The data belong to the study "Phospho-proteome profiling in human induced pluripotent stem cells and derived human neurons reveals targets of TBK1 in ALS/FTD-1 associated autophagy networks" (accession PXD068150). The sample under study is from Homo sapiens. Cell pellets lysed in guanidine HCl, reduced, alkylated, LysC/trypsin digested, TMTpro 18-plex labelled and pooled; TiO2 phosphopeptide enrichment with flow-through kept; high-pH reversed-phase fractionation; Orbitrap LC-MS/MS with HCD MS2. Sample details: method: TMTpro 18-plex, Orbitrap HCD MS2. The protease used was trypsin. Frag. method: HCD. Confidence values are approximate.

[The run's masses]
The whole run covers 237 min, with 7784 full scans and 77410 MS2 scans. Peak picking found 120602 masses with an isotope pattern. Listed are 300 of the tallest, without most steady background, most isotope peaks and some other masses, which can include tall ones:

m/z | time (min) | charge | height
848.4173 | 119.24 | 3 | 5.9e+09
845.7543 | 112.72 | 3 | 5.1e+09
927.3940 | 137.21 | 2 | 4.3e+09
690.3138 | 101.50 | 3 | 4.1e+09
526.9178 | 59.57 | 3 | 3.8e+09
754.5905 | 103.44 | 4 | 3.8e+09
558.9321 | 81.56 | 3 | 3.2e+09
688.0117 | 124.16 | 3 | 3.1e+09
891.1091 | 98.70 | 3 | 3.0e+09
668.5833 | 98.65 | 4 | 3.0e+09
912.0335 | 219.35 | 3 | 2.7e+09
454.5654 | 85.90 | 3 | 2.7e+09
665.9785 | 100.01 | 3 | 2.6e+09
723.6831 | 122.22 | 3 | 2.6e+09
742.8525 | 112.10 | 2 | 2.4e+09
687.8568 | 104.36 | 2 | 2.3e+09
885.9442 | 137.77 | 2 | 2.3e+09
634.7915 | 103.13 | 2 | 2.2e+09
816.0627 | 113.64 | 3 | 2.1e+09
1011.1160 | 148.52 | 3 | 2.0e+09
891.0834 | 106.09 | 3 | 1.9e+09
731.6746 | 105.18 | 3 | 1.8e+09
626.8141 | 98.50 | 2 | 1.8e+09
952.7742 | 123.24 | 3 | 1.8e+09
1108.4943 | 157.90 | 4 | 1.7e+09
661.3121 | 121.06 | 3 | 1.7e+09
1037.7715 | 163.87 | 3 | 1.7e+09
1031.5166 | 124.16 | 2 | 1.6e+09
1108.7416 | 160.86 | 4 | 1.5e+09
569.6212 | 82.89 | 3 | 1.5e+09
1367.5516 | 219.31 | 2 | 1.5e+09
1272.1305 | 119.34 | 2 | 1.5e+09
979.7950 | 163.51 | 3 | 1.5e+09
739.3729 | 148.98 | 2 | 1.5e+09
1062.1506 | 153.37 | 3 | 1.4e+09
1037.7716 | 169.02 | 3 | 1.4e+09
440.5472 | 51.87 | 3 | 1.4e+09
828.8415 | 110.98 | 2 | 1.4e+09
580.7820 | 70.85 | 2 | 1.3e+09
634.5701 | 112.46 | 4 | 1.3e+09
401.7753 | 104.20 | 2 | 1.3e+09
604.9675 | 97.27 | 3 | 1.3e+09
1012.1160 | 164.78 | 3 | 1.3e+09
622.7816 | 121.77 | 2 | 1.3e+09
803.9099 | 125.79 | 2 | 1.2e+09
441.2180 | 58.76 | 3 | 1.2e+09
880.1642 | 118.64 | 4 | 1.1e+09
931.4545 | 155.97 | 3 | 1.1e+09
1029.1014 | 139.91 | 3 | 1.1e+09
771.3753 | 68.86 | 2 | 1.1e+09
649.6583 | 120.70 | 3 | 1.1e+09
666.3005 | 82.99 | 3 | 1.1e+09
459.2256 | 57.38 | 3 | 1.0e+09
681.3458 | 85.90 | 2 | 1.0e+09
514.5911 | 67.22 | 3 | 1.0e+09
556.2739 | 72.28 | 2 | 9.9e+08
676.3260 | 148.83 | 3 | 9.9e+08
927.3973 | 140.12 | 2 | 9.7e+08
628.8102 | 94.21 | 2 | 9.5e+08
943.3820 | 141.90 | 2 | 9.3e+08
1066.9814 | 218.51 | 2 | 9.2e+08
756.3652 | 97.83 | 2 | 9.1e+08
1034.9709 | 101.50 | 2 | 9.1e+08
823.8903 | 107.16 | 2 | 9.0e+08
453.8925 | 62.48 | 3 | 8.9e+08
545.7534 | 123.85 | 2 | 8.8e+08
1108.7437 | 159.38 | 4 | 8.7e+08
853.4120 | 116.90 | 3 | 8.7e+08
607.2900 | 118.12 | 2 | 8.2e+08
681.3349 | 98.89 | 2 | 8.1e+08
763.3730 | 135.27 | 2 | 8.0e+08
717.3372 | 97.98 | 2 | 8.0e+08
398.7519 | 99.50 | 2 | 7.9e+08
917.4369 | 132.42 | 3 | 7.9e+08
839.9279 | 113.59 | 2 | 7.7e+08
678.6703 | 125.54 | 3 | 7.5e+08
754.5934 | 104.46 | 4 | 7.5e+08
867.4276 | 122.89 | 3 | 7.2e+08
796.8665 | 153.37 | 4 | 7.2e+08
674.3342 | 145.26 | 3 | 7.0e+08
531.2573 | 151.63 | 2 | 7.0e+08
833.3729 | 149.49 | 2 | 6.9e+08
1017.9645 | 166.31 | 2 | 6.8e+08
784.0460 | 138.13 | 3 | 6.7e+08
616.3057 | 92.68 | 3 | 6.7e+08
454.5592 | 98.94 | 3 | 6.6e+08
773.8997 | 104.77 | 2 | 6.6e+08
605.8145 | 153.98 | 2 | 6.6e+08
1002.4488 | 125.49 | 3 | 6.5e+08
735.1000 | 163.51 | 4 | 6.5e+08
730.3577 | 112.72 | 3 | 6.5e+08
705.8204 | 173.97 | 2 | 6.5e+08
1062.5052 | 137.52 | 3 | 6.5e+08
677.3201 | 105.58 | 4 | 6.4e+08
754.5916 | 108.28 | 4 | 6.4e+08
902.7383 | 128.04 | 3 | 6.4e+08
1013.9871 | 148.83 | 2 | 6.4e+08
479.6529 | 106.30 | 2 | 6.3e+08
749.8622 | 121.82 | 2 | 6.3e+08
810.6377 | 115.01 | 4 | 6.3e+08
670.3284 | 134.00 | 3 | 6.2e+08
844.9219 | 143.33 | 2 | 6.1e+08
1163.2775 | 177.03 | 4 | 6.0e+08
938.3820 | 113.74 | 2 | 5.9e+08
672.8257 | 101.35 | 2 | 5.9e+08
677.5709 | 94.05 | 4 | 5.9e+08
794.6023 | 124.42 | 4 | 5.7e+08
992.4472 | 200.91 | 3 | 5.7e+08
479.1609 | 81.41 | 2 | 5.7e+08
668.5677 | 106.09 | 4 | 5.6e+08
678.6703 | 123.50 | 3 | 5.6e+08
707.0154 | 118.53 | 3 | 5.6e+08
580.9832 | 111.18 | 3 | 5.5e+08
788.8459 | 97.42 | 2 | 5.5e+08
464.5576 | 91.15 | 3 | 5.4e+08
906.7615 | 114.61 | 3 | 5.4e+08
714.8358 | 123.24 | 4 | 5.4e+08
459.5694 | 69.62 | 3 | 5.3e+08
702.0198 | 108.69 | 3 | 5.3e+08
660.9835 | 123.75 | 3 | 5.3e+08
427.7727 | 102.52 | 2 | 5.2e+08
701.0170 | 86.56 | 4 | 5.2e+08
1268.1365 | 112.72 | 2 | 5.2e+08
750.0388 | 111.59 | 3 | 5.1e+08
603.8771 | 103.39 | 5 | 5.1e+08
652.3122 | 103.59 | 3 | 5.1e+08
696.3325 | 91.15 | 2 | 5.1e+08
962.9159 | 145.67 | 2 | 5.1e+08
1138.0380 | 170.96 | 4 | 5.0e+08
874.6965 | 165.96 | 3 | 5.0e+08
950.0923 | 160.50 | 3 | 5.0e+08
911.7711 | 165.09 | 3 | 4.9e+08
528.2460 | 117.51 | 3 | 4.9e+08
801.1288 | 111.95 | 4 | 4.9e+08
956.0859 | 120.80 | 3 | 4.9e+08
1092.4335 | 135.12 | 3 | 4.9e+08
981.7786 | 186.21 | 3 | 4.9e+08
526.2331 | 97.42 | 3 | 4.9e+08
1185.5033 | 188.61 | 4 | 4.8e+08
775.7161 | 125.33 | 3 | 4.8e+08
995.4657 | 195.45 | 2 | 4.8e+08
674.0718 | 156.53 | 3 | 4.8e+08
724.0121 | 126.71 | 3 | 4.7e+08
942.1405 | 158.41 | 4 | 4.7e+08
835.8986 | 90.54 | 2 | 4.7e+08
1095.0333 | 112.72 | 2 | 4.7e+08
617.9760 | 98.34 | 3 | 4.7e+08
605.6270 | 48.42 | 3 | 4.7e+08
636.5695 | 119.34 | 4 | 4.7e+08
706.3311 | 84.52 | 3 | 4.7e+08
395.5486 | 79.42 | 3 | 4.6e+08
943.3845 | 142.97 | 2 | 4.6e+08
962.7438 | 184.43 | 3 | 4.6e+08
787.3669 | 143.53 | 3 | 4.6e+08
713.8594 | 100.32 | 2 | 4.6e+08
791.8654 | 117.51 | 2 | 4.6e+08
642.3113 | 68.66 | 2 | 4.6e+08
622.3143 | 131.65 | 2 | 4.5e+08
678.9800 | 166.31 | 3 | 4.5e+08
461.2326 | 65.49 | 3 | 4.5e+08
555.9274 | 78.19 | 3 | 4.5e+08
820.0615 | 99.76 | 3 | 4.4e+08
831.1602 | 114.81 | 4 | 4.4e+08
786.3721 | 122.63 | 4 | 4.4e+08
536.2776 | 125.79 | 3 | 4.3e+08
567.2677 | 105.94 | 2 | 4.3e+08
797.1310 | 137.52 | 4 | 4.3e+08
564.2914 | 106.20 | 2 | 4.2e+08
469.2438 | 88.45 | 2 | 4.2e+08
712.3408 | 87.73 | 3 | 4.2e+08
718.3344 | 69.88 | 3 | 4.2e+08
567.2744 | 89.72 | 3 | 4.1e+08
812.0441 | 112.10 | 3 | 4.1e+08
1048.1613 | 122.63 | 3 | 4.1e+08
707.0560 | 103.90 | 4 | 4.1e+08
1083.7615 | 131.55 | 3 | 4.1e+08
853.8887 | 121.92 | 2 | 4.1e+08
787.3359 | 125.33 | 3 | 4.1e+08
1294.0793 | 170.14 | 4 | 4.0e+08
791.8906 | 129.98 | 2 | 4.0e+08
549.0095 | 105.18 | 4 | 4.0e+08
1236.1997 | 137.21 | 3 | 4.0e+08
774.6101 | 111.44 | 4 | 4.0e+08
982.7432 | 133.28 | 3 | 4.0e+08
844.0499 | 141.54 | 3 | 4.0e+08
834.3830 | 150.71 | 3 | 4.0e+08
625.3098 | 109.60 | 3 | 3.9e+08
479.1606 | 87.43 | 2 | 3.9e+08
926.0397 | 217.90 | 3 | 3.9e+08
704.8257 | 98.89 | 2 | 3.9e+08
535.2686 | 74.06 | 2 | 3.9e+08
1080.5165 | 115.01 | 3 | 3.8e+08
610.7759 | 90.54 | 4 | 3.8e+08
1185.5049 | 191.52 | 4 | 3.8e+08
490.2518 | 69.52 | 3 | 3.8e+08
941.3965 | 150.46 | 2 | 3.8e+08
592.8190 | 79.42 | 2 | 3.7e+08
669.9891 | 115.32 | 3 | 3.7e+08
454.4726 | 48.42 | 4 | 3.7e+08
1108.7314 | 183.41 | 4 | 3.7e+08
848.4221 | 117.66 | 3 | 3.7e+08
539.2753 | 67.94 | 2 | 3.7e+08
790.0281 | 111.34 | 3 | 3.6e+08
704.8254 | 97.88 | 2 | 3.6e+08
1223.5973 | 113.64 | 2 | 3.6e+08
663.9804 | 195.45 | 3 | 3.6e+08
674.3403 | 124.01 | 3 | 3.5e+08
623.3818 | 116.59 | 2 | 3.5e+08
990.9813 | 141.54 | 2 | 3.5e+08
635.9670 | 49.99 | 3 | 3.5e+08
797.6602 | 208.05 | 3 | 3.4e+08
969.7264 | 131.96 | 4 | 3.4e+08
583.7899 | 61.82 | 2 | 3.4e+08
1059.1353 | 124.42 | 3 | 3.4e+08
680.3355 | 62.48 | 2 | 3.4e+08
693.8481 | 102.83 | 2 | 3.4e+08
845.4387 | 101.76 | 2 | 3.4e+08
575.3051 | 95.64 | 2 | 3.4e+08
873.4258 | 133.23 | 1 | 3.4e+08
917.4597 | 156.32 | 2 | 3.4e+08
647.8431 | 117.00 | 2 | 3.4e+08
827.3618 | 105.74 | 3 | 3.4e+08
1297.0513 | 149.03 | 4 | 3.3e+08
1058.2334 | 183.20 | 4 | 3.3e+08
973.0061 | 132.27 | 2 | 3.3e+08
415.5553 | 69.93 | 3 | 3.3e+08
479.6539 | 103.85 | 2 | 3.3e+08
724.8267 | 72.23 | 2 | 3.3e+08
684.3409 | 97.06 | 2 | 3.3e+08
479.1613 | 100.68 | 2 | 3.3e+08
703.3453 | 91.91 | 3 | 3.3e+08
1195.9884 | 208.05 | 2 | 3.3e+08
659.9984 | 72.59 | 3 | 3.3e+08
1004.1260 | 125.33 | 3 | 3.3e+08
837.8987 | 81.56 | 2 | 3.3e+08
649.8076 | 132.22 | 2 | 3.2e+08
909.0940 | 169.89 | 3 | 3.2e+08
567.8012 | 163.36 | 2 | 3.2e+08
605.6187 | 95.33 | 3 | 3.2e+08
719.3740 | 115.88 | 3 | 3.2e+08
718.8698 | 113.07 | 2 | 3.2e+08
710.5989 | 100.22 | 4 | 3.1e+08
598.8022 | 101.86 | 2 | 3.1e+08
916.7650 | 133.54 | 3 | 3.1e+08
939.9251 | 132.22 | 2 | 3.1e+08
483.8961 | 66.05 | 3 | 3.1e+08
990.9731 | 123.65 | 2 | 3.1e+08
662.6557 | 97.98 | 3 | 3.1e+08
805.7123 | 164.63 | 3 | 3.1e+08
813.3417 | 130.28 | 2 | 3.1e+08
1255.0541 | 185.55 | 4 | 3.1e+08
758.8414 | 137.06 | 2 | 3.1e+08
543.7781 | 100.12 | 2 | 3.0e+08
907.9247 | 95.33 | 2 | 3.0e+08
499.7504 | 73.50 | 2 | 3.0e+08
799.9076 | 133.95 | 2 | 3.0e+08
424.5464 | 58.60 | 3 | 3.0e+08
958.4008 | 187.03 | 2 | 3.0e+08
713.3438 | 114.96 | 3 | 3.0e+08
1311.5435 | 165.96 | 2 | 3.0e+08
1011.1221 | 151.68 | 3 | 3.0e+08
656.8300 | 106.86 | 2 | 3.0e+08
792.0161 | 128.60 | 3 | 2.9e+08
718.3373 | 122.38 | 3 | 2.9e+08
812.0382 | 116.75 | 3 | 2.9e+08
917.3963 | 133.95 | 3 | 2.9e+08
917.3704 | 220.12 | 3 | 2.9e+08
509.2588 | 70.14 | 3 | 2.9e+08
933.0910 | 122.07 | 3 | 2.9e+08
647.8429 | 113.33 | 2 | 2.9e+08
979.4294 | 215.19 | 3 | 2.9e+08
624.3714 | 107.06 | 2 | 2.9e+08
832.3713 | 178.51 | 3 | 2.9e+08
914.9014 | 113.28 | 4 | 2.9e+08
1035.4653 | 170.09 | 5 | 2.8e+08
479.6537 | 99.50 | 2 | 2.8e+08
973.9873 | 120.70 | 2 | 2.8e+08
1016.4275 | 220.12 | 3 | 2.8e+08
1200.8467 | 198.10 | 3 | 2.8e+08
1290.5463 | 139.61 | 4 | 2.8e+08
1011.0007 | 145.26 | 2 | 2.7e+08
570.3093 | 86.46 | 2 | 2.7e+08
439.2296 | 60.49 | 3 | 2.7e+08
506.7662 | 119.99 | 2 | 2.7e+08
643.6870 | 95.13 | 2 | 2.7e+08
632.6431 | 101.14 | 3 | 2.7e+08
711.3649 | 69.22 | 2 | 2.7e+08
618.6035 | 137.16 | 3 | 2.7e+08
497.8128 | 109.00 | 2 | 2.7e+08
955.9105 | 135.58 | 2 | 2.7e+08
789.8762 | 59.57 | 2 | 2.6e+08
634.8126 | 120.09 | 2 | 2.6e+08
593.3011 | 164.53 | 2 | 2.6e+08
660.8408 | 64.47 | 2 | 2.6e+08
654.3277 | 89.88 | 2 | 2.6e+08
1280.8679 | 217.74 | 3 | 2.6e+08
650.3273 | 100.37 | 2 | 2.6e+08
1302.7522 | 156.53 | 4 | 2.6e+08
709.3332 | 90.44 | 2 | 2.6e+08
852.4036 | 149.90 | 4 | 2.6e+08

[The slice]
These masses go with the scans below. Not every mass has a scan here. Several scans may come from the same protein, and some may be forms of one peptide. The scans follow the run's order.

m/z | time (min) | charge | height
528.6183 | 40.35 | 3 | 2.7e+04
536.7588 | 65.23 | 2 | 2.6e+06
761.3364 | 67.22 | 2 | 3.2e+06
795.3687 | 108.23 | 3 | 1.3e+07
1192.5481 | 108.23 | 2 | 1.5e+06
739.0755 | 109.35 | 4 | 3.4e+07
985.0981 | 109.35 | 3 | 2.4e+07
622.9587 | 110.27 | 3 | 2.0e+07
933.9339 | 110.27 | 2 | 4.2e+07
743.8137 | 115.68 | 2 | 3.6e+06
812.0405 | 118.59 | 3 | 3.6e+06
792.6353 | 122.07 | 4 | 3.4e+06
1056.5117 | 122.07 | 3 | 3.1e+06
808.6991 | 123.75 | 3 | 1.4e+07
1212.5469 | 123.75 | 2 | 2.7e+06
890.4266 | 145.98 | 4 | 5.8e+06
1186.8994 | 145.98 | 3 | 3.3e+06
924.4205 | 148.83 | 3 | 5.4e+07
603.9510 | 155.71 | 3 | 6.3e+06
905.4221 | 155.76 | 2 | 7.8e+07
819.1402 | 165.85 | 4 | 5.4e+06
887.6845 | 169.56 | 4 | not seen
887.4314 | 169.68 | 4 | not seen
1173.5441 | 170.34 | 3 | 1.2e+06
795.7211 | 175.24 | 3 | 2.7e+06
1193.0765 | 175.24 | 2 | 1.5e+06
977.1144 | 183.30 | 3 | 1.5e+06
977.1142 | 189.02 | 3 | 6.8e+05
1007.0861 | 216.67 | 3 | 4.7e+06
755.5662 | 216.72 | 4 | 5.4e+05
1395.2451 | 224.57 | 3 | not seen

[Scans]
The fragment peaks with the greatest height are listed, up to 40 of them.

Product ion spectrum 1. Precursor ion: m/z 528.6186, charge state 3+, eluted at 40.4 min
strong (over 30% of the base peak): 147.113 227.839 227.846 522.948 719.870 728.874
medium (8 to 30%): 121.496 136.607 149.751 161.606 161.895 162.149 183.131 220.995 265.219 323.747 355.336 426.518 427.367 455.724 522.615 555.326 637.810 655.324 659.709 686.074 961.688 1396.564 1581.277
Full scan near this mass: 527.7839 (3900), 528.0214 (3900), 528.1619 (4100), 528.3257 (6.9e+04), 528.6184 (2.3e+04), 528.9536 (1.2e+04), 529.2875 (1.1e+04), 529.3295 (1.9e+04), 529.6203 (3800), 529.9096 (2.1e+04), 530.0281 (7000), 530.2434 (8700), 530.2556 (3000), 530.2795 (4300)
Interpretation: unidentified

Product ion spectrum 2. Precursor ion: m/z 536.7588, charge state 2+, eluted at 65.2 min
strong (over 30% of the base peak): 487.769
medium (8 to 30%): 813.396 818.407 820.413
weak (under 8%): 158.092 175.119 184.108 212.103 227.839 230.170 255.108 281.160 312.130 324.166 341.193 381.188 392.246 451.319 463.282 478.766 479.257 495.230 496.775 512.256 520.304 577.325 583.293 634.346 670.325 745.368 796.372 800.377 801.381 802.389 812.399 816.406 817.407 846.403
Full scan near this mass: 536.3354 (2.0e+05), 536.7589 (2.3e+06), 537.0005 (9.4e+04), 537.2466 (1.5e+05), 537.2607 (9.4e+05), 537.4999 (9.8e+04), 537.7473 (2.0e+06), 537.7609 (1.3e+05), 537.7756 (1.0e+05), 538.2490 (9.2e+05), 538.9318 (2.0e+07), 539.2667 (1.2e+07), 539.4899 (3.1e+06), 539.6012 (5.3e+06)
Interpretation: (+304.21)-SAGGGPS(+79.97)R (secure)
Protein: E3 ubiquitin-protein ligase UHRF1 (UHRF1, Q96T88)
Peak assignments:
  175.119 y1
  392.246 b1
  463.282 b2
  520.304 b3
  577.325 b4
  634.346 b5
  158.092 y1-17
  341.193 y3-98
  512.256 y6-98
  583.293 y7-98
  487.769 precursor-98^2
  212.103 int GGP

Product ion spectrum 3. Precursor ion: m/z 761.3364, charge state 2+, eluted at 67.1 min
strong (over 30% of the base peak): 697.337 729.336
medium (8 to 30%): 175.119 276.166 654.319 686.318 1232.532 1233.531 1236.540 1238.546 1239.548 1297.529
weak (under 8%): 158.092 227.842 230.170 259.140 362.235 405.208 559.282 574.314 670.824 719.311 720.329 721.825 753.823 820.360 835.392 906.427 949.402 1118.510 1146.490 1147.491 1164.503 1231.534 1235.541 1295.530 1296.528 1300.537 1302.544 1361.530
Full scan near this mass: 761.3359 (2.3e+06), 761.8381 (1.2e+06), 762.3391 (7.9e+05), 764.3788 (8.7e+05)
Interpretation: (+304.21)-GM(+15.99)ETC(+57.02)AM(+15.99)ETR (probable)
Protein: Cleavage stimulation factor subunit 2 tau variant (CSTF2T, Q9H0L4)
Peak assignments:
  175.119 y1
  276.166 y2
  405.208 y3
  362.235 b1
  158.092 y1-17
  259.140 y2-17
  559.282 y5-64
  719.311 y6-64
  820.360 y7-64
  949.402 y8-64
  574.314 b3-64
  835.392 b5-64
  906.427 b6-64
  729.336 precursor-64^2

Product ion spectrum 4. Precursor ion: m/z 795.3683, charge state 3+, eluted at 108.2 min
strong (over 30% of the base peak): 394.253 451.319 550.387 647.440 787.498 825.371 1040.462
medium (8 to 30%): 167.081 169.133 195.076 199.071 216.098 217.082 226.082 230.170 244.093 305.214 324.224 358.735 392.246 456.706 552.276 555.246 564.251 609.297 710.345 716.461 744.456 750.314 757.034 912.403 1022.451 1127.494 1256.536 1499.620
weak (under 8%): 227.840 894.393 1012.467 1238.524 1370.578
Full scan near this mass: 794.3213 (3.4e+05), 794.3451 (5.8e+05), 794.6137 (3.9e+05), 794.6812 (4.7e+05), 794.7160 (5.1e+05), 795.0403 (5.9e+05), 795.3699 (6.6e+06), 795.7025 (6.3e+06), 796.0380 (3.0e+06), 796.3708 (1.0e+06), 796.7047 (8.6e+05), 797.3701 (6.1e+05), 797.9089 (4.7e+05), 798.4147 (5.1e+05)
Interpretation: (+304.21)-SC(+57.02)GTDSQSENEAS(+79.97)PVK(+304.21) (secure)
Protein: AN1-type zinc finger protein 3 (ZFAND3, Q9H8U3)
Peak assignments:
  451.319 y1
  550.387 y2
  647.440 y3
  324.224 y3^2
  392.246 b1
  552.276 b2
  609.297 b3
  710.345 b4
  825.371 b5
  912.403 b6
  1040.462 b7
  1127.494 b8
  1256.536 b9
  1370.578 b10
  1499.620 b11
  716.461 y4-98
  358.735 y4-98^2
  787.498 y5-98
  394.253 y5-98^2
  894.393 b6-18
  1022.451 b7-18
  1238.524 b9-18
  1012.467 a7
  199.071 int TD-18
  216.098 int SQ
  217.082 int TD
  226.082 int EN-18
  244.093 int EN
  305.214 cleaved tag

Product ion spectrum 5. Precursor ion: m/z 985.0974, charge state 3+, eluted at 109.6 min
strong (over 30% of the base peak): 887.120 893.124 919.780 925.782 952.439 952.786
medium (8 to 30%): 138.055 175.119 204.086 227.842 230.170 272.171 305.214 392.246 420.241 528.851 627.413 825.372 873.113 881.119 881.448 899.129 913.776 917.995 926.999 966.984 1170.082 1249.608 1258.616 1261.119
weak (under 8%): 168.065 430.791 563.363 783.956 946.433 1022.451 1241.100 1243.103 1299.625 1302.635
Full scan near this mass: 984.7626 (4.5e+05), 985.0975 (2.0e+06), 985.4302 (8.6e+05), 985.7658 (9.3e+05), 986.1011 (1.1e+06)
Interpretation: (+304.21)-SC(+57.02)GTDS(+79.97)QS(+79.97)ENEAS(+79.97)PVK(+304.21)RPR (favoured)
Protein: AN1-type zinc finger protein 3 (ZFAND3, Q9H8U3), if the peptide is right
Peak assignments:
  175.119 y1
  272.171 y2
  430.791 y4^2
  528.851 y6^2
  392.246 b1
  825.372 b5
  563.363 y7-98^2
  1022.451 b7-98
  952.439 precursor-98^3
  305.214 cleaved tag

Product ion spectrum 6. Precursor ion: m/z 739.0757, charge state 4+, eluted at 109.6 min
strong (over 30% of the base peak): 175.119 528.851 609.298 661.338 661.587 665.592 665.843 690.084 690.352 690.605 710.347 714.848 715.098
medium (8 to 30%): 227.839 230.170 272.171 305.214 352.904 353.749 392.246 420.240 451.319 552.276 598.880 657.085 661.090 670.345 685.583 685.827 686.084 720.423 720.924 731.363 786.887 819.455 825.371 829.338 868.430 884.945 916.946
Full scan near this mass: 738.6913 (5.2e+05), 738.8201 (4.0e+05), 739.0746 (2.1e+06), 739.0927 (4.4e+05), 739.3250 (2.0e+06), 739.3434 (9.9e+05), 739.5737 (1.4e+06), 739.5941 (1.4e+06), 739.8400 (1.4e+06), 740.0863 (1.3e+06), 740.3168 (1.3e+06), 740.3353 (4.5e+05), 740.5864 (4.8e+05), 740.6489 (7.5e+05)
Against scan 4, the neutral mass is about 569.19 Da heavier. Shared peaks include that scan's b1, b2, b3, b4 and b5.
Interpretation: (+304.21)-SC(+57.02)GTDS(+79.97)QS(+79.97)ENEAS(+79.97)PVK(+304.21)RPR (probable)
Protein: AN1-type zinc finger protein 3 (ZFAND3, Q9H8U3)
Peak assignments:
  175.119 y1
  272.171 y2
  528.851 y6^2
  352.904 y6^3
  392.246 b1
  552.276 b2
  609.298 b3
  710.347 b4
  825.371 b5
  598.880 y8-98^2
  720.423 y10-98^2
  305.214 cleaved tag
  720.924 y10-98^2+i

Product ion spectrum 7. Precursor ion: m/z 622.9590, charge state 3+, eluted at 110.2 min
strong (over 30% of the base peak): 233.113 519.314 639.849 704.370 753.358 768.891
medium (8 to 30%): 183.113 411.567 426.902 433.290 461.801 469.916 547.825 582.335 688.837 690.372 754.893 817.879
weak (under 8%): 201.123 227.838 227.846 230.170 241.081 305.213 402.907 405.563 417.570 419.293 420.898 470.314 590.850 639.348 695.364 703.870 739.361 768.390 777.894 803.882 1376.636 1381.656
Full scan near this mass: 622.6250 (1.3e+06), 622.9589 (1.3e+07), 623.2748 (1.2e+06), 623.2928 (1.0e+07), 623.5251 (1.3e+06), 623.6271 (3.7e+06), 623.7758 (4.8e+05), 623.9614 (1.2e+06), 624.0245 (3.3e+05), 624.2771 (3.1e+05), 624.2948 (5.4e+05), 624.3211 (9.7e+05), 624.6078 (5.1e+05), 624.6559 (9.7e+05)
Interpretation: (+304.21)-K(+304.21)GAGDGS(+79.97)DEEVD (secure)
Protein: Myosin-9 (MYH9, P35579)
Peak assignments:
  233.113 y2
  433.290 b3^2
  461.801 b4^2
  519.314 b5^2
  547.825 b6^2
  688.837 b8^2
  753.358 b9^2
  817.879 b10^2
  582.335 b7-98^2
  639.849 b8-98^2
  704.370 b9-98^2
  768.891 b10-98^2
  305.213 cleaved tag

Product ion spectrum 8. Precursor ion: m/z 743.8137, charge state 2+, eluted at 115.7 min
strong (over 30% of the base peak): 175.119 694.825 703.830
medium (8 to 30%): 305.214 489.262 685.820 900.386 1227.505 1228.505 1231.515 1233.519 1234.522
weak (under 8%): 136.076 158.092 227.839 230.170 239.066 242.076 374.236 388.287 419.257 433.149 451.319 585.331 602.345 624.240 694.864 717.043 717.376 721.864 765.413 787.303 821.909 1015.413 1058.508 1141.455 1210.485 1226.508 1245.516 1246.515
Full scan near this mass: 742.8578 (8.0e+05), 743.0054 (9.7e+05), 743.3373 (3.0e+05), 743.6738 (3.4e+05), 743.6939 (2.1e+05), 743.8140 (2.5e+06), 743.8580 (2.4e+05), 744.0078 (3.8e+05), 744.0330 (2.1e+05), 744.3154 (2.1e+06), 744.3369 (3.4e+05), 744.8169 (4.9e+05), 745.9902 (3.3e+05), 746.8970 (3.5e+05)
Interpretation: (+304.21)-S(+79.97)DLYSSC(+57.02)DR (secure)
Protein: RNA binding motif protein, X-linked-like-1 (RBMXL1, Q96E39)
Peak assignments:
  175.119 y1
  624.240 y5
  787.303 y6
  900.386 y7
  1015.413 y8
  158.092 y1-17
  433.149 y3-17
  489.262 b2-98
  602.345 b3-98
  765.413 b4-98
  694.825 precursor-98^2
  136.076 imm Y
  305.214 cleaved tag

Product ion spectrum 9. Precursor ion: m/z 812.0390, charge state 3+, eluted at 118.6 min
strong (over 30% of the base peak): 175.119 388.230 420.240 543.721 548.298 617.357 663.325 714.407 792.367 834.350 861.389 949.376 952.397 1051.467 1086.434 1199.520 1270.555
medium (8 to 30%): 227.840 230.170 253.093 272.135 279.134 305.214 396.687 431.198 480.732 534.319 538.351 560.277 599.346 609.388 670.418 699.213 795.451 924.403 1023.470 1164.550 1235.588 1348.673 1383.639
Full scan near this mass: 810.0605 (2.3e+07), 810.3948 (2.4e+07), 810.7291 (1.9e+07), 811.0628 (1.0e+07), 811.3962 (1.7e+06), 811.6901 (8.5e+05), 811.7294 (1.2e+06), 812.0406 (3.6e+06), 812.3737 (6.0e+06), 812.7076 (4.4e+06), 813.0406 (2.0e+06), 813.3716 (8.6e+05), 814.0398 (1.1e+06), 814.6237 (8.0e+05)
Interpretation: (+304.21)-N(+0.98)QDEC(+57.02)VIALHDC(+57.02)NGDVNR (secure)
Protein: Ubiquitin-associated protein 2-like (UBAP2L, Q14157)
Peak assignments:
  175.119 y1
  388.230 y3
  560.277 y5
  834.350 y7
  949.376 y8
  1086.434 y9
  543.721 y9^2
  1199.520 y10
  1270.555 y11
  1383.639 y12
  420.240 b1
  548.298 b2
  663.325 b3
  792.367 b4
  952.397 b5
  1051.467 b6
  1164.550 b7
  1235.588 b8
  1348.673 b9
  272.135 y2-17
  924.403 a5
  1023.470 a6
  253.093 int HD
  305.214 cleaved tag

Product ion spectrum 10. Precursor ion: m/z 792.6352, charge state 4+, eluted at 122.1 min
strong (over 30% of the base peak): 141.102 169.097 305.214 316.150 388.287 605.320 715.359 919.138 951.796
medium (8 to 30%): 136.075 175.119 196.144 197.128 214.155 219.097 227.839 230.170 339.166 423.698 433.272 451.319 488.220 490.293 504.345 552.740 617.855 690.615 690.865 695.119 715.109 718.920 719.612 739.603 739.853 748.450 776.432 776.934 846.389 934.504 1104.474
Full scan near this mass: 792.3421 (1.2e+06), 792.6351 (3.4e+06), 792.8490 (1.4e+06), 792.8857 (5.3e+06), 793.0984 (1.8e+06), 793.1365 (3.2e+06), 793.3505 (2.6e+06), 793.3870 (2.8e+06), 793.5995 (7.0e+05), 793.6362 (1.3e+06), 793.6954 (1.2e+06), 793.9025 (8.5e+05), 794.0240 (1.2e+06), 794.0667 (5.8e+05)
Interpretation: (+304.21)-GAGDGS(+79.97)DEEVDGK(+304.21)ADGAEAK(+304.21)PAE (probable)
Protein: Myosin-9 (MYH9, P35579)
Peak assignments:
  219.097 y2
  316.150 y3
  748.450 y4
  433.272 b2
  490.293 b3
  605.320 b4
  846.389 b7-98
  1104.474 b9-98
  305.214 cleaved tag

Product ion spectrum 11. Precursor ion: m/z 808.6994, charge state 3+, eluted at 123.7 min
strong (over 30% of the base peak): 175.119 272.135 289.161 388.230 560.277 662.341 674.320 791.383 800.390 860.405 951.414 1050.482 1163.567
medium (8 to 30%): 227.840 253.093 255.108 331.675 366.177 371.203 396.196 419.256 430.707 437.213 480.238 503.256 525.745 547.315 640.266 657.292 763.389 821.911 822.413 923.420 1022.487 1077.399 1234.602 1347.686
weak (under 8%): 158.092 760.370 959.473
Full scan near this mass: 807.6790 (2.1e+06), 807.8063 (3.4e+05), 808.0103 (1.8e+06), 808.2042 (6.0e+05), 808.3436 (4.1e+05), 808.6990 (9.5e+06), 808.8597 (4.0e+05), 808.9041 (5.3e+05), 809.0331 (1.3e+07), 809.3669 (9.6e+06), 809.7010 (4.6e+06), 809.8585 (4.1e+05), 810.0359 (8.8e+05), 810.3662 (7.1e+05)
Compared with scan 9, the neutral mass is about 10.02 Da lighter. The peaks in common include that scan's y1, y3 and y5.
Interpretation: (+304.21)-NQDEC(+57.02)VIALHDC(+47.98)NGDVNR (probable)
Protein: Ubiquitin-associated protein 2-like (UBAP2L, Q14157)
Peak assignments:
  175.119 y1
  289.161 y2
  388.230 y3
  503.256 y4
  560.277 y5
  674.320 y6
  1077.399 y9
  419.256 b1
  547.315 b2
  662.341 b3
  791.383 b4
  951.414 b5
  1050.482 b6
  1163.567 b7
  1234.602 b8
  1347.686 b9
  800.390 b11^2
  158.092 y1-17
  272.135 y2-17
  371.203 y3-17
  657.292 y6-17
  763.389 a4
  923.420 a5
  1022.487 a6
  253.093 int HD
  366.177 int LHD
  437.213 int ALHD

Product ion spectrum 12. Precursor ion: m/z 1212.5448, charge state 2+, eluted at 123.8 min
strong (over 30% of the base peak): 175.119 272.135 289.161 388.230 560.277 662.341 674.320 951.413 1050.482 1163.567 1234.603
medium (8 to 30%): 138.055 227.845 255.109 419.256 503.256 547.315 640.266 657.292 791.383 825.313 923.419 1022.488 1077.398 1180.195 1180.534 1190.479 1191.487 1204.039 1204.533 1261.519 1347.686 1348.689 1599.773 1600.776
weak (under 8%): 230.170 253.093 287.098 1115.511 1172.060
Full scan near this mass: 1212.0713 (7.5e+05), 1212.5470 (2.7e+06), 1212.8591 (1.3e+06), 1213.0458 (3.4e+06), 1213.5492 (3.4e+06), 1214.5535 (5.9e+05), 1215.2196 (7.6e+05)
The same neutral mass as scan 11, at another charge and at about the same time. The peaks in common include that scan's b9, y1, y2, y3, y4, y5, y6 and y9.
Interpretation: (+304.21)-NQDEC(+57.02)VIALHDC(+47.98)NGDVNR (probable)
Protein: Ubiquitin-associated protein 2-like (UBAP2L, Q14157)
Peak assignments:
  175.119 y1
  289.161 y2
  388.230 y3
  503.256 y4
  560.277 y5
  674.320 y6
  825.313 y7
  1077.398 y9
  1190.479 y10
  1261.519 y11
  419.256 b1
  547.315 b2
  662.341 b3
  791.383 b4
  951.413 b5
  1050.482 b6
  1163.567 b7
  1234.603 b8
  1347.686 b9
  1599.773 b11
  272.135 y2-17
  657.292 y6-17
  923.419 a5
  1022.488 a6
  1204.039 precursor-17^2
  253.093 int HD
  287.098 int NGD
  1191.487 y10+i
  1204.533 precursor-17^2+i
  1348.689 b9+i
  1600.776 b11+i

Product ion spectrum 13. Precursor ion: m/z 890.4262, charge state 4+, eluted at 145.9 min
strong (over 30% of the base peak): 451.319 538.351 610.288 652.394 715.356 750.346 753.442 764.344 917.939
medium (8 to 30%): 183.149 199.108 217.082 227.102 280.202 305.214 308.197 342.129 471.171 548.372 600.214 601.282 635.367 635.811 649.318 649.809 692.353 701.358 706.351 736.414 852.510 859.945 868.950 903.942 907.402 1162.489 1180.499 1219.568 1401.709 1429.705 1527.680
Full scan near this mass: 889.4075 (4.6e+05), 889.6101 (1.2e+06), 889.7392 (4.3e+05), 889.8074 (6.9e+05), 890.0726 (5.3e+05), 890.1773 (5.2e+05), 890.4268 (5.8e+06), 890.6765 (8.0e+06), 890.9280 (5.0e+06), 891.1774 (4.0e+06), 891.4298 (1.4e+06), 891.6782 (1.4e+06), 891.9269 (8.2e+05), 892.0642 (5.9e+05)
Interpretation: (+304.21)-EREC(+57.02)S(+79.97)PSSPLPPLPEDEEGSEVTNSK(+304.21) (uncertain) or (+304.21)-EREC(+57.02)SPSS(+79.97)PLPPLPEDEEGSEVTNSK(+304.21) (outside chance) or (+304.21)-EREC(+57.02)SPS(+79.97)SPLPPLPEDEEGSEVTNSK(+304.21) (outside chance)
The doubt is over which residue is modified.
Protein: Protein lin-37 homolog (LIN37, Q96GY3)
Peak assignments (top candidate):
  451.319 y1
  538.351 y2
  652.394 y3
  753.442 y4
  852.510 y5
  692.353 y10^2
  1527.680 b10
  764.344 b10^2
  917.939 b13^2
  635.367 y3-17
  736.414 y4-17
  1219.568 b8-98
  610.288 b8-98^2
  1429.705 b10-98
  715.356 b10-98^2
  868.950 b13-98^2
  199.108 int PE-28
  217.082 int SE
  227.102 int PE
  308.197 int PLP
  342.129 int PED
  471.171 int PEDE
  600.214 int PEDEE
  649.318 int PPLPED
  305.214 cleaved tag

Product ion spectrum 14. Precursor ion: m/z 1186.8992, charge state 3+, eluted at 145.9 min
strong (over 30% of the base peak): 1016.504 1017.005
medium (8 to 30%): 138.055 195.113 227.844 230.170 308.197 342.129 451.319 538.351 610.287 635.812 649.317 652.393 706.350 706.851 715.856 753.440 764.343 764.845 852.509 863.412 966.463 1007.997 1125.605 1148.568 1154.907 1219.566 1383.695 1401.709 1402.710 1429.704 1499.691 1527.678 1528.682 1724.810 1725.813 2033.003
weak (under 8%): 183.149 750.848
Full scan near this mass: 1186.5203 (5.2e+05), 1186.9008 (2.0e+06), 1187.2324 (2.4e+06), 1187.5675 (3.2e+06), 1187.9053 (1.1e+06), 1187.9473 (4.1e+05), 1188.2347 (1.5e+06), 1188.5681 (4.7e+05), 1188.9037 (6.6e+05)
Interpretation: (+304.21)-EREC(+57.02)SPSS(+79.97)PLPPLPEDEEGSEVTNSK(+304.21) (favoured) or (+304.21)-EREC(+57.02)SPS(+79.97)SPLPPLPEDEEGSEVTNSK(+304.21) (outside chance) or (+304.21)-EREC(+57.02)S(+79.97)PSSPLPPLPEDEEGSEVTNSK(+304.21) (outside chance)
The doubt is over which residue is modified.
Protein: Protein lin-37 homolog (LIN37, Q96GY3)
Peak assignments (top candidate):
  451.319 y1
  538.351 y2
  652.393 y3
  753.440 y4
  852.509 y5
  1125.605 y8
  1383.695 y10
  1724.810 y13
  1016.504 y16^2
  966.463 b5
  1527.678 b10
  764.343 b10^2
  1007.997 y16-17^2
  1219.566 b8-98
  610.287 b8-98^2
  1429.704 b10-98
  1499.691 a10
  195.113 int PP
  308.197 int PLP
  342.129 int PED
  649.317 int PPLPED
  764.845 b10^2+i
  1017.005 y16^2+i
  1528.682 b10+i
  1725.813 y13+i

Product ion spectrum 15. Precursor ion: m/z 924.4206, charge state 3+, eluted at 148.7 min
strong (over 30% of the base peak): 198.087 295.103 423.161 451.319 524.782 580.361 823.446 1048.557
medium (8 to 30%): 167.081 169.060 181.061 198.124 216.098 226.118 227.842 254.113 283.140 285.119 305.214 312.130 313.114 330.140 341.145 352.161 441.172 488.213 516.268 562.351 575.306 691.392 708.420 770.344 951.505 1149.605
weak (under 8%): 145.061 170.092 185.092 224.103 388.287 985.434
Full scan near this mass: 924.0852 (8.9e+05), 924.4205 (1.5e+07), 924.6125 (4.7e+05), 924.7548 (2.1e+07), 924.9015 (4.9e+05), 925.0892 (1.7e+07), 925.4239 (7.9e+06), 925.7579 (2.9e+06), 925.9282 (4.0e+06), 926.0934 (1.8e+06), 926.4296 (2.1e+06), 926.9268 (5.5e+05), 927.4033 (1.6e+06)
Interpretation: unassigned

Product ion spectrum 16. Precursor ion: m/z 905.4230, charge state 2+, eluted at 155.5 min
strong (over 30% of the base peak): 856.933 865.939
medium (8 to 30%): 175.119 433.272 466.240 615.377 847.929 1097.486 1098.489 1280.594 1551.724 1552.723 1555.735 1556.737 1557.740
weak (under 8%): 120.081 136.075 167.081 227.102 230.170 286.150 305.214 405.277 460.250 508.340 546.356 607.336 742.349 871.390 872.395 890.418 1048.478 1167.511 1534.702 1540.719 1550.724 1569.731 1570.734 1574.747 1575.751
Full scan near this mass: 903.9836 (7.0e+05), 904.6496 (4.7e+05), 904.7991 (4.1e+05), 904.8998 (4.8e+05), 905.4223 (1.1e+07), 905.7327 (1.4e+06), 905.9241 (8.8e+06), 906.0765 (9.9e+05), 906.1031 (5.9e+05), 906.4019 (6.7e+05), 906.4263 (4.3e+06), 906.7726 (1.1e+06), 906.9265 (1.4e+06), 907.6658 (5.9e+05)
Interpretation: (+304.21)-QIS(+79.97)PEEFEYQR (secure)
Protein: DEP domain-containing protein 1B (DEPDC1B, Q8WUY9)
Peak assignments:
  175.119 y1
  466.240 y3
  742.349 y5
  871.390 y6
  1097.486 y8
  433.272 b1
  546.356 b2
  286.150 y2-17
  615.377 b3-98
  405.277 a1
  120.081 imm F
  136.075 imm Y
  305.214 cleaved tag

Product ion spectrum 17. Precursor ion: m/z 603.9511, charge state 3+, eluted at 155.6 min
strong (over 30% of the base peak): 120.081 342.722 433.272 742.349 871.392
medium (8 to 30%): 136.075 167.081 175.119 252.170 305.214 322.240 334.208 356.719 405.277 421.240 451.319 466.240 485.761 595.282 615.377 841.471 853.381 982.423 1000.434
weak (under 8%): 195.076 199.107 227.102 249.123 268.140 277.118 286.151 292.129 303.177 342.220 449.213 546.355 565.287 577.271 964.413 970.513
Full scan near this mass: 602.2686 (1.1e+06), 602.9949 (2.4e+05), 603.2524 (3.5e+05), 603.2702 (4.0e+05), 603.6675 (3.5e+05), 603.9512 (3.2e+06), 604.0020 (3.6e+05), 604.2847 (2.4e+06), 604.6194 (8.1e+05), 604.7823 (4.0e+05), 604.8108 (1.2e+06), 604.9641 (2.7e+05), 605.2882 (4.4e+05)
The same neutral mass as scan 16, at another charge and at about the same time. Recurring here: scan 16's b1, b2, y1, y3, y5 and y6.
Interpretation: (+304.21)-QIS(+79.97)PEEFEYQR (secure)
Protein: DEP domain-containing protein 1B (DEPDC1B, Q8WUY9)
Peak assignments:
  175.119 y1
  303.177 y2
  466.240 y3
  595.282 y4
  742.349 y5
  871.392 y6
  1000.434 y7
  433.272 b1
  546.355 b2
  286.151 y2-17
  449.213 y3-17
  577.271 y4-18
  853.381 y6-18
  982.423 y7-18
  615.377 b3-98
  841.471 b5-98
  970.513 b6-98
  405.277 a1
  199.107 int PE-28
  227.102 int PE
  249.123 int EF-28
  277.118 int EF
  292.129 int YQ
  120.081 imm F
  136.075 imm Y
  305.214 cleaved tag

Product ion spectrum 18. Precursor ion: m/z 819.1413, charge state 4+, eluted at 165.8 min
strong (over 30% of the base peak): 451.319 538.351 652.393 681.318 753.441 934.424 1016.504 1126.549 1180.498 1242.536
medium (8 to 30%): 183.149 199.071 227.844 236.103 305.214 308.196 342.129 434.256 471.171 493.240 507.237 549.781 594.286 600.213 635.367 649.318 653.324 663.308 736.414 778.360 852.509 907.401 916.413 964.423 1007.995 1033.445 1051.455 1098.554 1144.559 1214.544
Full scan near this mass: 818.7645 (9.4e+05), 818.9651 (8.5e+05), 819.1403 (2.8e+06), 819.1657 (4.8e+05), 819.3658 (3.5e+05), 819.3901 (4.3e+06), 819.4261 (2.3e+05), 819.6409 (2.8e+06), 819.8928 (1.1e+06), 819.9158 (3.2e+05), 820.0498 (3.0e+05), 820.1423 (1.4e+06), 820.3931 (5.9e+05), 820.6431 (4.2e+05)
Interpretation: (+304.21)-EC(+57.02)SPSS(+79.97)PLPPLPEDEEGSEVTNSK(+304.21) (uncertain) or (+304.21)-EC(+57.02)SPS(+79.97)SPLPPLPEDEEGSEVTNSK(+304.21) (outside chance)
The doubt is over which residue is modified.
Protein: Protein lin-37 homolog (LIN37, Q96GY3)
Peak assignments (top candidate):
  451.319 y1
  538.351 y2
  652.393 y3
  753.441 y4
  852.509 y5
  1016.504 y16^2
  434.256 b1
  594.286 b2
  681.318 b3
  1242.536 b8
  635.367 y3-17
  736.414 y4-17
  1007.995 y16-17^2
  663.308 b3-18
  934.424 b6-98
  1144.559 b8-98
  653.324 a3
  1214.544 a8
  308.196 int PLP
  342.129 int PED
  471.171 int PEDE
  600.213 int PEDEE
  649.318 int PPLPED
  305.214 cleaved tag

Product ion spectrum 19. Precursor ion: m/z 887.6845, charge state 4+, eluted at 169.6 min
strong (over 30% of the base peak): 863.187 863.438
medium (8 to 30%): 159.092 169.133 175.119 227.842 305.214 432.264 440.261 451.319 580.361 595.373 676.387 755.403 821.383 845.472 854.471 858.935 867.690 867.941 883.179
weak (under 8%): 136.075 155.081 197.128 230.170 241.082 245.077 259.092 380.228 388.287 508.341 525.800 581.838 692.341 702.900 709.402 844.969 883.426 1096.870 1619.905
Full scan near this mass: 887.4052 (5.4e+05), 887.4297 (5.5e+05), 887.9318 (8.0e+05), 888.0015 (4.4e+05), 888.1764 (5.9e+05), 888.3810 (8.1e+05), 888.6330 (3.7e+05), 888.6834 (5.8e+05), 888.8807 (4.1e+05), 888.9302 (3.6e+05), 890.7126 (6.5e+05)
Interpretation: (+304.21)-EEEEWEATLGPDRES(+79.97)LEGLEVAPRPPAR picked at isotope +1 (uncertain) or (+304.21)-EEEEWEAT(+79.97)LGPDRESLEGLEVAPRPPAR picked at isotope +1 (outside chance)
The doubt is over which residue is modified.
Protein: Paraneoplastic antigen Ma3 (PNMA3, Q9UL41)
Peak assignments (top candidate):
  175.119 y1
  440.261 y4
  432.264 y8^2
  581.838 y11^2
  702.900 y13^2
  692.341 b3
  821.383 b4
  676.387 y6-17
  883.179 precursor-17^4
  159.092 imm W
  305.214 cleaved tag
  883.426 precursor-17^4+i

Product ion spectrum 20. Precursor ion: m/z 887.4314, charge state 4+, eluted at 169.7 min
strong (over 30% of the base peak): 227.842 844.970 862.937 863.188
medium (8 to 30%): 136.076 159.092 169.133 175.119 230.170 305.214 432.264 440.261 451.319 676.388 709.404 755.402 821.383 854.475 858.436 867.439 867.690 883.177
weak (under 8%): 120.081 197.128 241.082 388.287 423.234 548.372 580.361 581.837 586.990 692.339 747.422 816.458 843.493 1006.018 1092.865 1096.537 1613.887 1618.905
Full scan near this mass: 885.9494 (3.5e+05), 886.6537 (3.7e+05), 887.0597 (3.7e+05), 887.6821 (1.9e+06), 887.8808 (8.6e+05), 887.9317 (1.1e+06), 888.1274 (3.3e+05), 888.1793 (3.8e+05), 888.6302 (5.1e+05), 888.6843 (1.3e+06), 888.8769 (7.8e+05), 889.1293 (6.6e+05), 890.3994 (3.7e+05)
Interpretation: (+304.21)-EEEEWEAT(+79.97)LGPDRESLEGLEVAPRPPAR (outside chance) or (+304.21)-EEEEWEATLGPDRES(+79.97)LEGLEVAPRPPAR (outside chance)
The doubt is over which residue is modified.
Protein: Paraneoplastic antigen Ma3 (PNMA3, Q9UL41), if the peptide is right
Peak assignments (top candidate):
  175.119 y1
  440.261 y4
  432.264 y8^2
  581.837 y11^2
  692.339 b3
  821.383 b4
  423.234 y4-17
  676.388 y6-17
  747.422 y7-17
  862.937 precursor-98^4
  883.177 precursor-17^4
  159.092 imm W
  305.214 cleaved tag
  863.188 precursor-98^4+i

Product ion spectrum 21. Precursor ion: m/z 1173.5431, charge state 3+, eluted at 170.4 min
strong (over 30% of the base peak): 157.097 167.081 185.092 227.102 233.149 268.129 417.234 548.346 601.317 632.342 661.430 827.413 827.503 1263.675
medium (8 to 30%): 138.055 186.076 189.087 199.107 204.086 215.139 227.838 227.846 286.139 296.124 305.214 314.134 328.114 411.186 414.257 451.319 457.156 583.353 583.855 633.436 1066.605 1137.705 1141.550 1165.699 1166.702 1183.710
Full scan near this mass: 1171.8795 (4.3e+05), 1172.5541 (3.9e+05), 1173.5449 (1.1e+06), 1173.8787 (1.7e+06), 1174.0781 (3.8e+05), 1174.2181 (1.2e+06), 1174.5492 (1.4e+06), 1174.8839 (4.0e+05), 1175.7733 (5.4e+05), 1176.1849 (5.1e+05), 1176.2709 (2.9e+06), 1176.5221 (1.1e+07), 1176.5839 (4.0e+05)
Interpretation: (+304.21)-SRIPS(+79.97)PLQPEM(+15.99)QGTPDDEPSEPEPSPSTL (probable)
Protein: Protein lin-37 homolog (LIN37, Q96GY3)
Peak assignments:
  233.149 y2
  417.234 y4
  601.317 y6
  827.413 y8
  548.346 b2
  661.430 b3
  1263.675 b8
  632.342 b8^2
  215.139 y2-18
  827.503 b5-98
  414.257 b5-98^2
  1165.699 b8-98
  583.353 b8-98^2
  633.436 a3
  157.097 int PS-28
  167.081 int PS-18
  185.092 int PS
  189.087 int ST
  199.107 int TP
  227.102 int PE
  268.129 int PST-18
  286.139 int PST
  296.124 int TPD-18
  314.134 int TPD
  328.114 int PDD
  411.186 int PSEP
  457.156 int PDDE
  305.214 cleaved tag
  1166.702 b8-98+i

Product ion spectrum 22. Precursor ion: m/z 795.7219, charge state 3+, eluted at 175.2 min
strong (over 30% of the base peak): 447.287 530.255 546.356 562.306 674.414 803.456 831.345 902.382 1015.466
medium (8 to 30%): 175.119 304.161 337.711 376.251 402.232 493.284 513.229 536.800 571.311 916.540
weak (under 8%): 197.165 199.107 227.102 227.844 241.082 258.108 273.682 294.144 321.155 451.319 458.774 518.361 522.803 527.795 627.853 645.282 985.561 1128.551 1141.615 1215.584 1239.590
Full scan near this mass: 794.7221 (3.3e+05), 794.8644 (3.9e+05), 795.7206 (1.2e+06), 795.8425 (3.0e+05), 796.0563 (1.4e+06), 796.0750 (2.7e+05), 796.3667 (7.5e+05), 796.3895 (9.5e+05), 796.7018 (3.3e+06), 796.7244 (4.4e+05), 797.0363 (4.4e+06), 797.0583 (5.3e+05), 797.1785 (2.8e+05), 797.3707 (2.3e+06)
Interpretation: (+304.21)-AAVQELS(+79.97)SSILAGEDPEER (probable) or (+304.21)-AAVQELSS(+79.97)SILAGEDPEER (outside chance)
The doubt is over which residue is modified.
Protein: Presenilin-1 (PSEN1, P49768)
Peak assignments (top candidate):
  175.119 y1
  304.161 y2
  530.255 y4
  645.282 y5
  831.345 y7
  902.382 y8
  1015.466 y9
  1128.551 y10
  1215.584 y11
  376.251 b1
  447.287 b2
  546.356 b3
  674.414 b4
  803.456 b5
  916.540 b6
  513.229 y4-17
  985.561 b7-98
  1239.590 b9-18
  518.361 a3
  199.107 int PE-28
  227.102 int PE
  258.108 int QE

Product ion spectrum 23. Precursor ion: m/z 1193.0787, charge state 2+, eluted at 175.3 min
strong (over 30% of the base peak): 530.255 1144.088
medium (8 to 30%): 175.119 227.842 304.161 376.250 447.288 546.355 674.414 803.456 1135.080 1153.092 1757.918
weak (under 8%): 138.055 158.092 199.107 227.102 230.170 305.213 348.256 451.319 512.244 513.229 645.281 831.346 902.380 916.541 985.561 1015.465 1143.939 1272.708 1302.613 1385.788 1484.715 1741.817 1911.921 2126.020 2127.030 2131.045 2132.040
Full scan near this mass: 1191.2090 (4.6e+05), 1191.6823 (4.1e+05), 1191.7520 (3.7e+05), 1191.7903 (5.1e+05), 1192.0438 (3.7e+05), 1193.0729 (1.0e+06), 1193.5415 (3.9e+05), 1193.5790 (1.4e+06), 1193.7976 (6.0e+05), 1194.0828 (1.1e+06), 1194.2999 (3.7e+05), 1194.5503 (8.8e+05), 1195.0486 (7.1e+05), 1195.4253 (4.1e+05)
The same neutral mass as scan 22, at another charge and at about the same time. Shared peaks include scan 22's b6, y1, y2, y4, y5, y7, y8 and y9.
Interpretation: (+304.21)-AAVQELS(+79.97)SSILAGEDPEER (probable)
Protein: Presenilin-1 (PSEN1, P49768)
Peak assignments:
  175.119 y1
  304.161 y2
  530.255 y4
  645.281 y5
  831.346 y7
  902.380 y8
  1015.465 y9
  1302.613 y12
  376.250 b1
  447.288 b2
  546.355 b3
  674.414 b4
  803.456 b5
  916.541 b6
  158.092 y1-17
  512.244 y4-18
  513.229 y4-17
  1484.715 y14-98
  1741.817 y16-98
  1911.921 y18-98
  985.561 b7-98
  1272.708 b10-98
  1385.788 b11-98
  1757.918 b15-98
  348.256 a1
  1144.088 precursor-98^2
  199.107 int PE-28
  227.102 int PE
  305.213 cleaved tag

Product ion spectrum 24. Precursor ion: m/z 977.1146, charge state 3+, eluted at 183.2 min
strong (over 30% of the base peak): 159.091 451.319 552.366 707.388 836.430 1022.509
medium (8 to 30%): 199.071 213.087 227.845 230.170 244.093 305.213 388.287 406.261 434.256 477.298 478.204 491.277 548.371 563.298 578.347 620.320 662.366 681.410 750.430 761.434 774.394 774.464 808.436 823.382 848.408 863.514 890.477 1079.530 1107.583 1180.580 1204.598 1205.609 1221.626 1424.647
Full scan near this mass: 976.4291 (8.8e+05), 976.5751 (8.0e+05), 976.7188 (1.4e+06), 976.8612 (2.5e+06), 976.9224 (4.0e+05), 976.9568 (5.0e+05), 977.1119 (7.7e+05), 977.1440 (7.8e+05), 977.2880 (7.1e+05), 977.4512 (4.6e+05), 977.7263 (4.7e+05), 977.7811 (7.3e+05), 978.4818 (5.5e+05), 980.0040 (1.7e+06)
Interpretation: (+304.21)-TATEEWGTEDWNEDLS(+79.97)ETK(+304.21) (secure)
Protein: Ubiquitin-associated protein 2-like (UBAP2L, Q14157)
Peak assignments:
  451.319 y1
  552.366 y2
  681.410 y3
  848.408 y4
  406.261 b1
  477.298 b2
  578.347 b3
  707.388 b4
  836.430 b5
  1022.509 b6
  1079.530 b7
  1180.580 b8
  1424.647 b10
  750.430 y4-98
  863.514 y5-98
  1107.583 y7-98
  1221.626 y8-98
  808.436 a5
  244.093 int NE
  159.091 imm W
  305.213 cleaved tag

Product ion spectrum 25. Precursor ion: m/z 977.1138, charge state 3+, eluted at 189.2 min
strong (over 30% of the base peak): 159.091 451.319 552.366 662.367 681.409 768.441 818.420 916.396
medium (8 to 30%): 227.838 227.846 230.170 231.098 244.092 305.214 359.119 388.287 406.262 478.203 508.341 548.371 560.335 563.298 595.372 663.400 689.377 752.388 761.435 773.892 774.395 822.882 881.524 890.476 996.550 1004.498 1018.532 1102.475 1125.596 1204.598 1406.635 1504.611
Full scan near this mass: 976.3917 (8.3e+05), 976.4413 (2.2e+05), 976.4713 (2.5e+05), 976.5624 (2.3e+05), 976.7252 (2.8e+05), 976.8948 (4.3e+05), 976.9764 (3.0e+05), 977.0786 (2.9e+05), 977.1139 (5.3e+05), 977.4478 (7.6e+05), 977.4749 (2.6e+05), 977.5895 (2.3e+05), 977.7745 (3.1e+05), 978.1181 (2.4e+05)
Same precursor as scan 24, but 6 min later. A modification may sit on another residue here, which would move the fragments between the two sites. Shared peaks include scan 24's b1, y1, y2 and y3.
Interpretation: (+304.21)-TAT(+79.97)EEWGTEDWNEDLSETK(+304.21) (secure)
Protein: Ubiquitin-associated protein 2-like (UBAP2L, Q14157)
Peak assignments:
  451.319 y1
  552.366 y2
  681.409 y3
  768.441 y4
  881.524 y5
  996.550 y6
  1125.596 y7
  563.298 y7^2
  406.262 b1
  916.396 b5
  1102.475 b6
  1504.611 b10
  663.400 y3-18
  560.335 b3-98
  689.377 b4-98
  818.420 b5-98
  1004.498 b6-98
  1406.635 b10-98
  231.098 int TE
  244.092 int NE
  359.119 int NED
  159.091 imm W
  305.214 cleaved tag

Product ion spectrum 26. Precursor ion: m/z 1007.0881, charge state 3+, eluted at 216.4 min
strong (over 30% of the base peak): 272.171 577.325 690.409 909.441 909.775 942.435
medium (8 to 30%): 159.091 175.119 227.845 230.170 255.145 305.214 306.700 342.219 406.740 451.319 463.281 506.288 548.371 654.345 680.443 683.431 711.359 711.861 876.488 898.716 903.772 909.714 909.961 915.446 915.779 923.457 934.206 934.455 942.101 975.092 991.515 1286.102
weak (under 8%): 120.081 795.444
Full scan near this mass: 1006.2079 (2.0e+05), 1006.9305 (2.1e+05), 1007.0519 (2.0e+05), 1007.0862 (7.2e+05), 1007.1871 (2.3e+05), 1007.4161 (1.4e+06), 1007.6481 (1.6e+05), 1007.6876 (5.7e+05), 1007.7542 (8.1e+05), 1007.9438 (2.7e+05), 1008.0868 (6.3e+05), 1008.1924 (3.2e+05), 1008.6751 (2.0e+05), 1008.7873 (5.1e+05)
Interpretation: (+304.21)-SNALWDES(+79.97)DDS(+79.97)NS(+79.97)EIEAALRPR (probable)
Protein: Centrosomal protein kizuna (KIZ, Q2M2Z5)
Peak assignments:
  175.119 y1
  272.171 y2
  306.700 y5^2
  683.431 y6
  342.219 y6^2
  406.740 y7^2
  463.281 y8^2
  506.288 b2
  577.325 b3
  690.409 b4
  876.488 b5
  991.515 b6
  255.145 y2-17
  795.444 y7-17
  159.091 imm W
  305.214 cleaved tag

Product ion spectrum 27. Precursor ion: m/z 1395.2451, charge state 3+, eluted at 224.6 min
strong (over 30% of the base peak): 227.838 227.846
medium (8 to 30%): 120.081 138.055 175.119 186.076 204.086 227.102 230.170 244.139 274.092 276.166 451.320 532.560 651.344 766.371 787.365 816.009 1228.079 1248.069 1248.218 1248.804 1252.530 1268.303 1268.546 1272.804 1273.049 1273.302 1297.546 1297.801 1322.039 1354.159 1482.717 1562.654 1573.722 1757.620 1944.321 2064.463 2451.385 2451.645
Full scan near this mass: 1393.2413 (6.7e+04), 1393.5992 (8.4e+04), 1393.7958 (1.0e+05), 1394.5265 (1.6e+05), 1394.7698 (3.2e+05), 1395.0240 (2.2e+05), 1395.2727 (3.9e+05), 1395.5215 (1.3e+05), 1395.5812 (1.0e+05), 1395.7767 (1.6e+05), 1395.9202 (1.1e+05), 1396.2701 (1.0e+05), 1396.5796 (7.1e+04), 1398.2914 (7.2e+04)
Interpretation: none found

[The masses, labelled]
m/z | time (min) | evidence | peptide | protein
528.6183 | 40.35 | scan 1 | unassigned | -
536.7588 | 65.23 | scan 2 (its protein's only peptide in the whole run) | (+304.21)-SAGGGPS(+79.97)R | UHRF1 (rests on one peptide)
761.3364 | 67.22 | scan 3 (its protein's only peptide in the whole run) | (+304.21)-GM(+15.99)ETC(+57.02)AM(+15.99)ETR | CSTF2T (rests on one peptide)
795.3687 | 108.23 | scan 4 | (+304.21)-SC(+57.02)GTDSQSENEAS(+79.97)PVK(+304.21) | ZFAND3
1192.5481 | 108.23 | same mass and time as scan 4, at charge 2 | (+304.21)-SC(+57.02)GTDSQSENEAS(+79.97)PVK(+304.21) | ZFAND3
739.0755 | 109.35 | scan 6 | (+304.21)-SC(+57.02)GTDS(+79.97)QS(+79.97)ENEAS(+79.97)PVK(+304.21)RPR | ZFAND3
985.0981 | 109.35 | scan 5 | (+304.21)-SC(+57.02)GTDS(+79.97)QS(+79.97)ENEAS(+79.97)PVK(+304.21)RPR (uncertain) | ZFAND3, if the peptide is right
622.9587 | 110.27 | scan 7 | (+304.21)-K(+304.21)GAGDGS(+79.97)DEEVD | MYH9
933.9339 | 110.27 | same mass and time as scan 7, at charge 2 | (+304.21)-K(+304.21)GAGDGS(+79.97)DEEVD | MYH9
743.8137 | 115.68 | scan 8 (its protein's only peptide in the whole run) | (+304.21)-S(+79.97)DLYSSC(+57.02)DR | RBMXL1 (rests on one peptide)
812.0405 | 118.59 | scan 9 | (+304.21)-N(+0.98)QDEC(+57.02)VIALHDC(+57.02)NGDVNR | UBAP2L
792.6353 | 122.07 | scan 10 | (+304.21)-GAGDGS(+79.97)DEEVDGK(+304.21)ADGAEAK(+304.21)PAE | MYH9
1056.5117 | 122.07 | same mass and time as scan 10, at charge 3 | (+304.21)-GAGDGS(+79.97)DEEVDGK(+304.21)ADGAEAK(+304.21)PAE | MYH9
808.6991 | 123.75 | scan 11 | (+304.21)-NQDEC(+57.02)VIALHDC(+47.98)NGDVNR | UBAP2L
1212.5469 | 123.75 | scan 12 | (+304.21)-NQDEC(+57.02)VIALHDC(+47.98)NGDVNR | UBAP2L
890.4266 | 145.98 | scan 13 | (+304.21)-EREC(+57.02)S(+79.97)PSSPLPPLPEDEEGSEVTNSK(+304.21) (site uncertain) | LIN37
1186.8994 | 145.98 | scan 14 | (+304.21)-EREC(+57.02)SPSS(+79.97)PLPPLPEDEEGSEVTNSK(+304.21) (site uncertain) | LIN37
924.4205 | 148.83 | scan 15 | unassigned | -
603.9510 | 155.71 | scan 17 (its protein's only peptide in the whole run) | (+304.21)-QIS(+79.97)PEEFEYQR | DEPDC1B (rests on one peptide)
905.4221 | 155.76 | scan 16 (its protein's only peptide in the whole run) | (+304.21)-QIS(+79.97)PEEFEYQR | DEPDC1B (rests on one peptide)
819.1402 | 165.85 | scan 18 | (+304.21)-EC(+57.02)SPSS(+79.97)PLPPLPEDEEGSEVTNSK(+304.21) (site uncertain) | LIN37
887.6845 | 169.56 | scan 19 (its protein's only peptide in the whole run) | (+304.21)-EEEEWEATLGPDRES(+79.97)LEGLEVAPRPPAR picked at isotope +1 (site uncertain) | PNMA3 (rests on one peptide)
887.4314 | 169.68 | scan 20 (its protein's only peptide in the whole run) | (+304.21)-EEEEWEAT(+79.97)LGPDRESLEGLEVAPRPPAR (only a guess) | PNMA3, if the peptide is right (rests on one peptide)
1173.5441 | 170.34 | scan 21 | (+304.21)-SRIPS(+79.97)PLQPEM(+15.99)QGTPDDEPSEPEPSPSTL | LIN37
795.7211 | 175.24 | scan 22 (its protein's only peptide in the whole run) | (+304.21)-AAVQELS(+79.97)SSILAGEDPEER (site uncertain) | PSEN1 (rests on one peptide)
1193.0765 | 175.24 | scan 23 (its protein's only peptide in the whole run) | (+304.21)-AAVQELS(+79.97)SSILAGEDPEER | PSEN1 (rests on one peptide)
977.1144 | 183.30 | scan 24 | (+304.21)-TATEEWGTEDWNEDLS(+79.97)ETK(+304.21) | UBAP2L
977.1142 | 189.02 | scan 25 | (+304.21)-TAT(+79.97)EEWGTEDWNEDLSETK(+304.21) | UBAP2L
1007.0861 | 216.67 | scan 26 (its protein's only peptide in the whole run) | (+304.21)-SNALWDES(+79.97)DDS(+79.97)NS(+79.97)EIEAALRPR | KIZ (rests on one peptide)
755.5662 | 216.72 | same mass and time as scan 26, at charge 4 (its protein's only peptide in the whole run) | (+304.21)-SNALWDES(+79.97)DDS(+79.97)NS(+79.97)EIEAALRPR | KIZ (rests on one peptide)
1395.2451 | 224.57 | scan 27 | unassigned | -

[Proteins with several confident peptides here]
- Scans 4 and 6: 2 peptides of AN1-type zinc finger protein 3 (ZFAND3, Q9H8U3). These scans cover residues 117-135 of its 227 residues. Scan 5 may belong here too.
- Scans 7 and 10: 2 peptides of Myosin-9 (MYH9, P35579). These scans cover residues 1937-1960 of its 1960 residues.
- Scans 9, 11, 12, 24 and 25: 2 peptides of Ubiquitin-associated protein 2-like (UBAP2L, Q14157). These scans cover residues 64-81 and 239-257 of its 1087 residues.
- Scans 13, 14, 18 and 21: 3 peptides of Protein lin-37 homolog (LIN37, Q96GY3). These scans cover residues 131-156 and 178-206 of its 246 residues.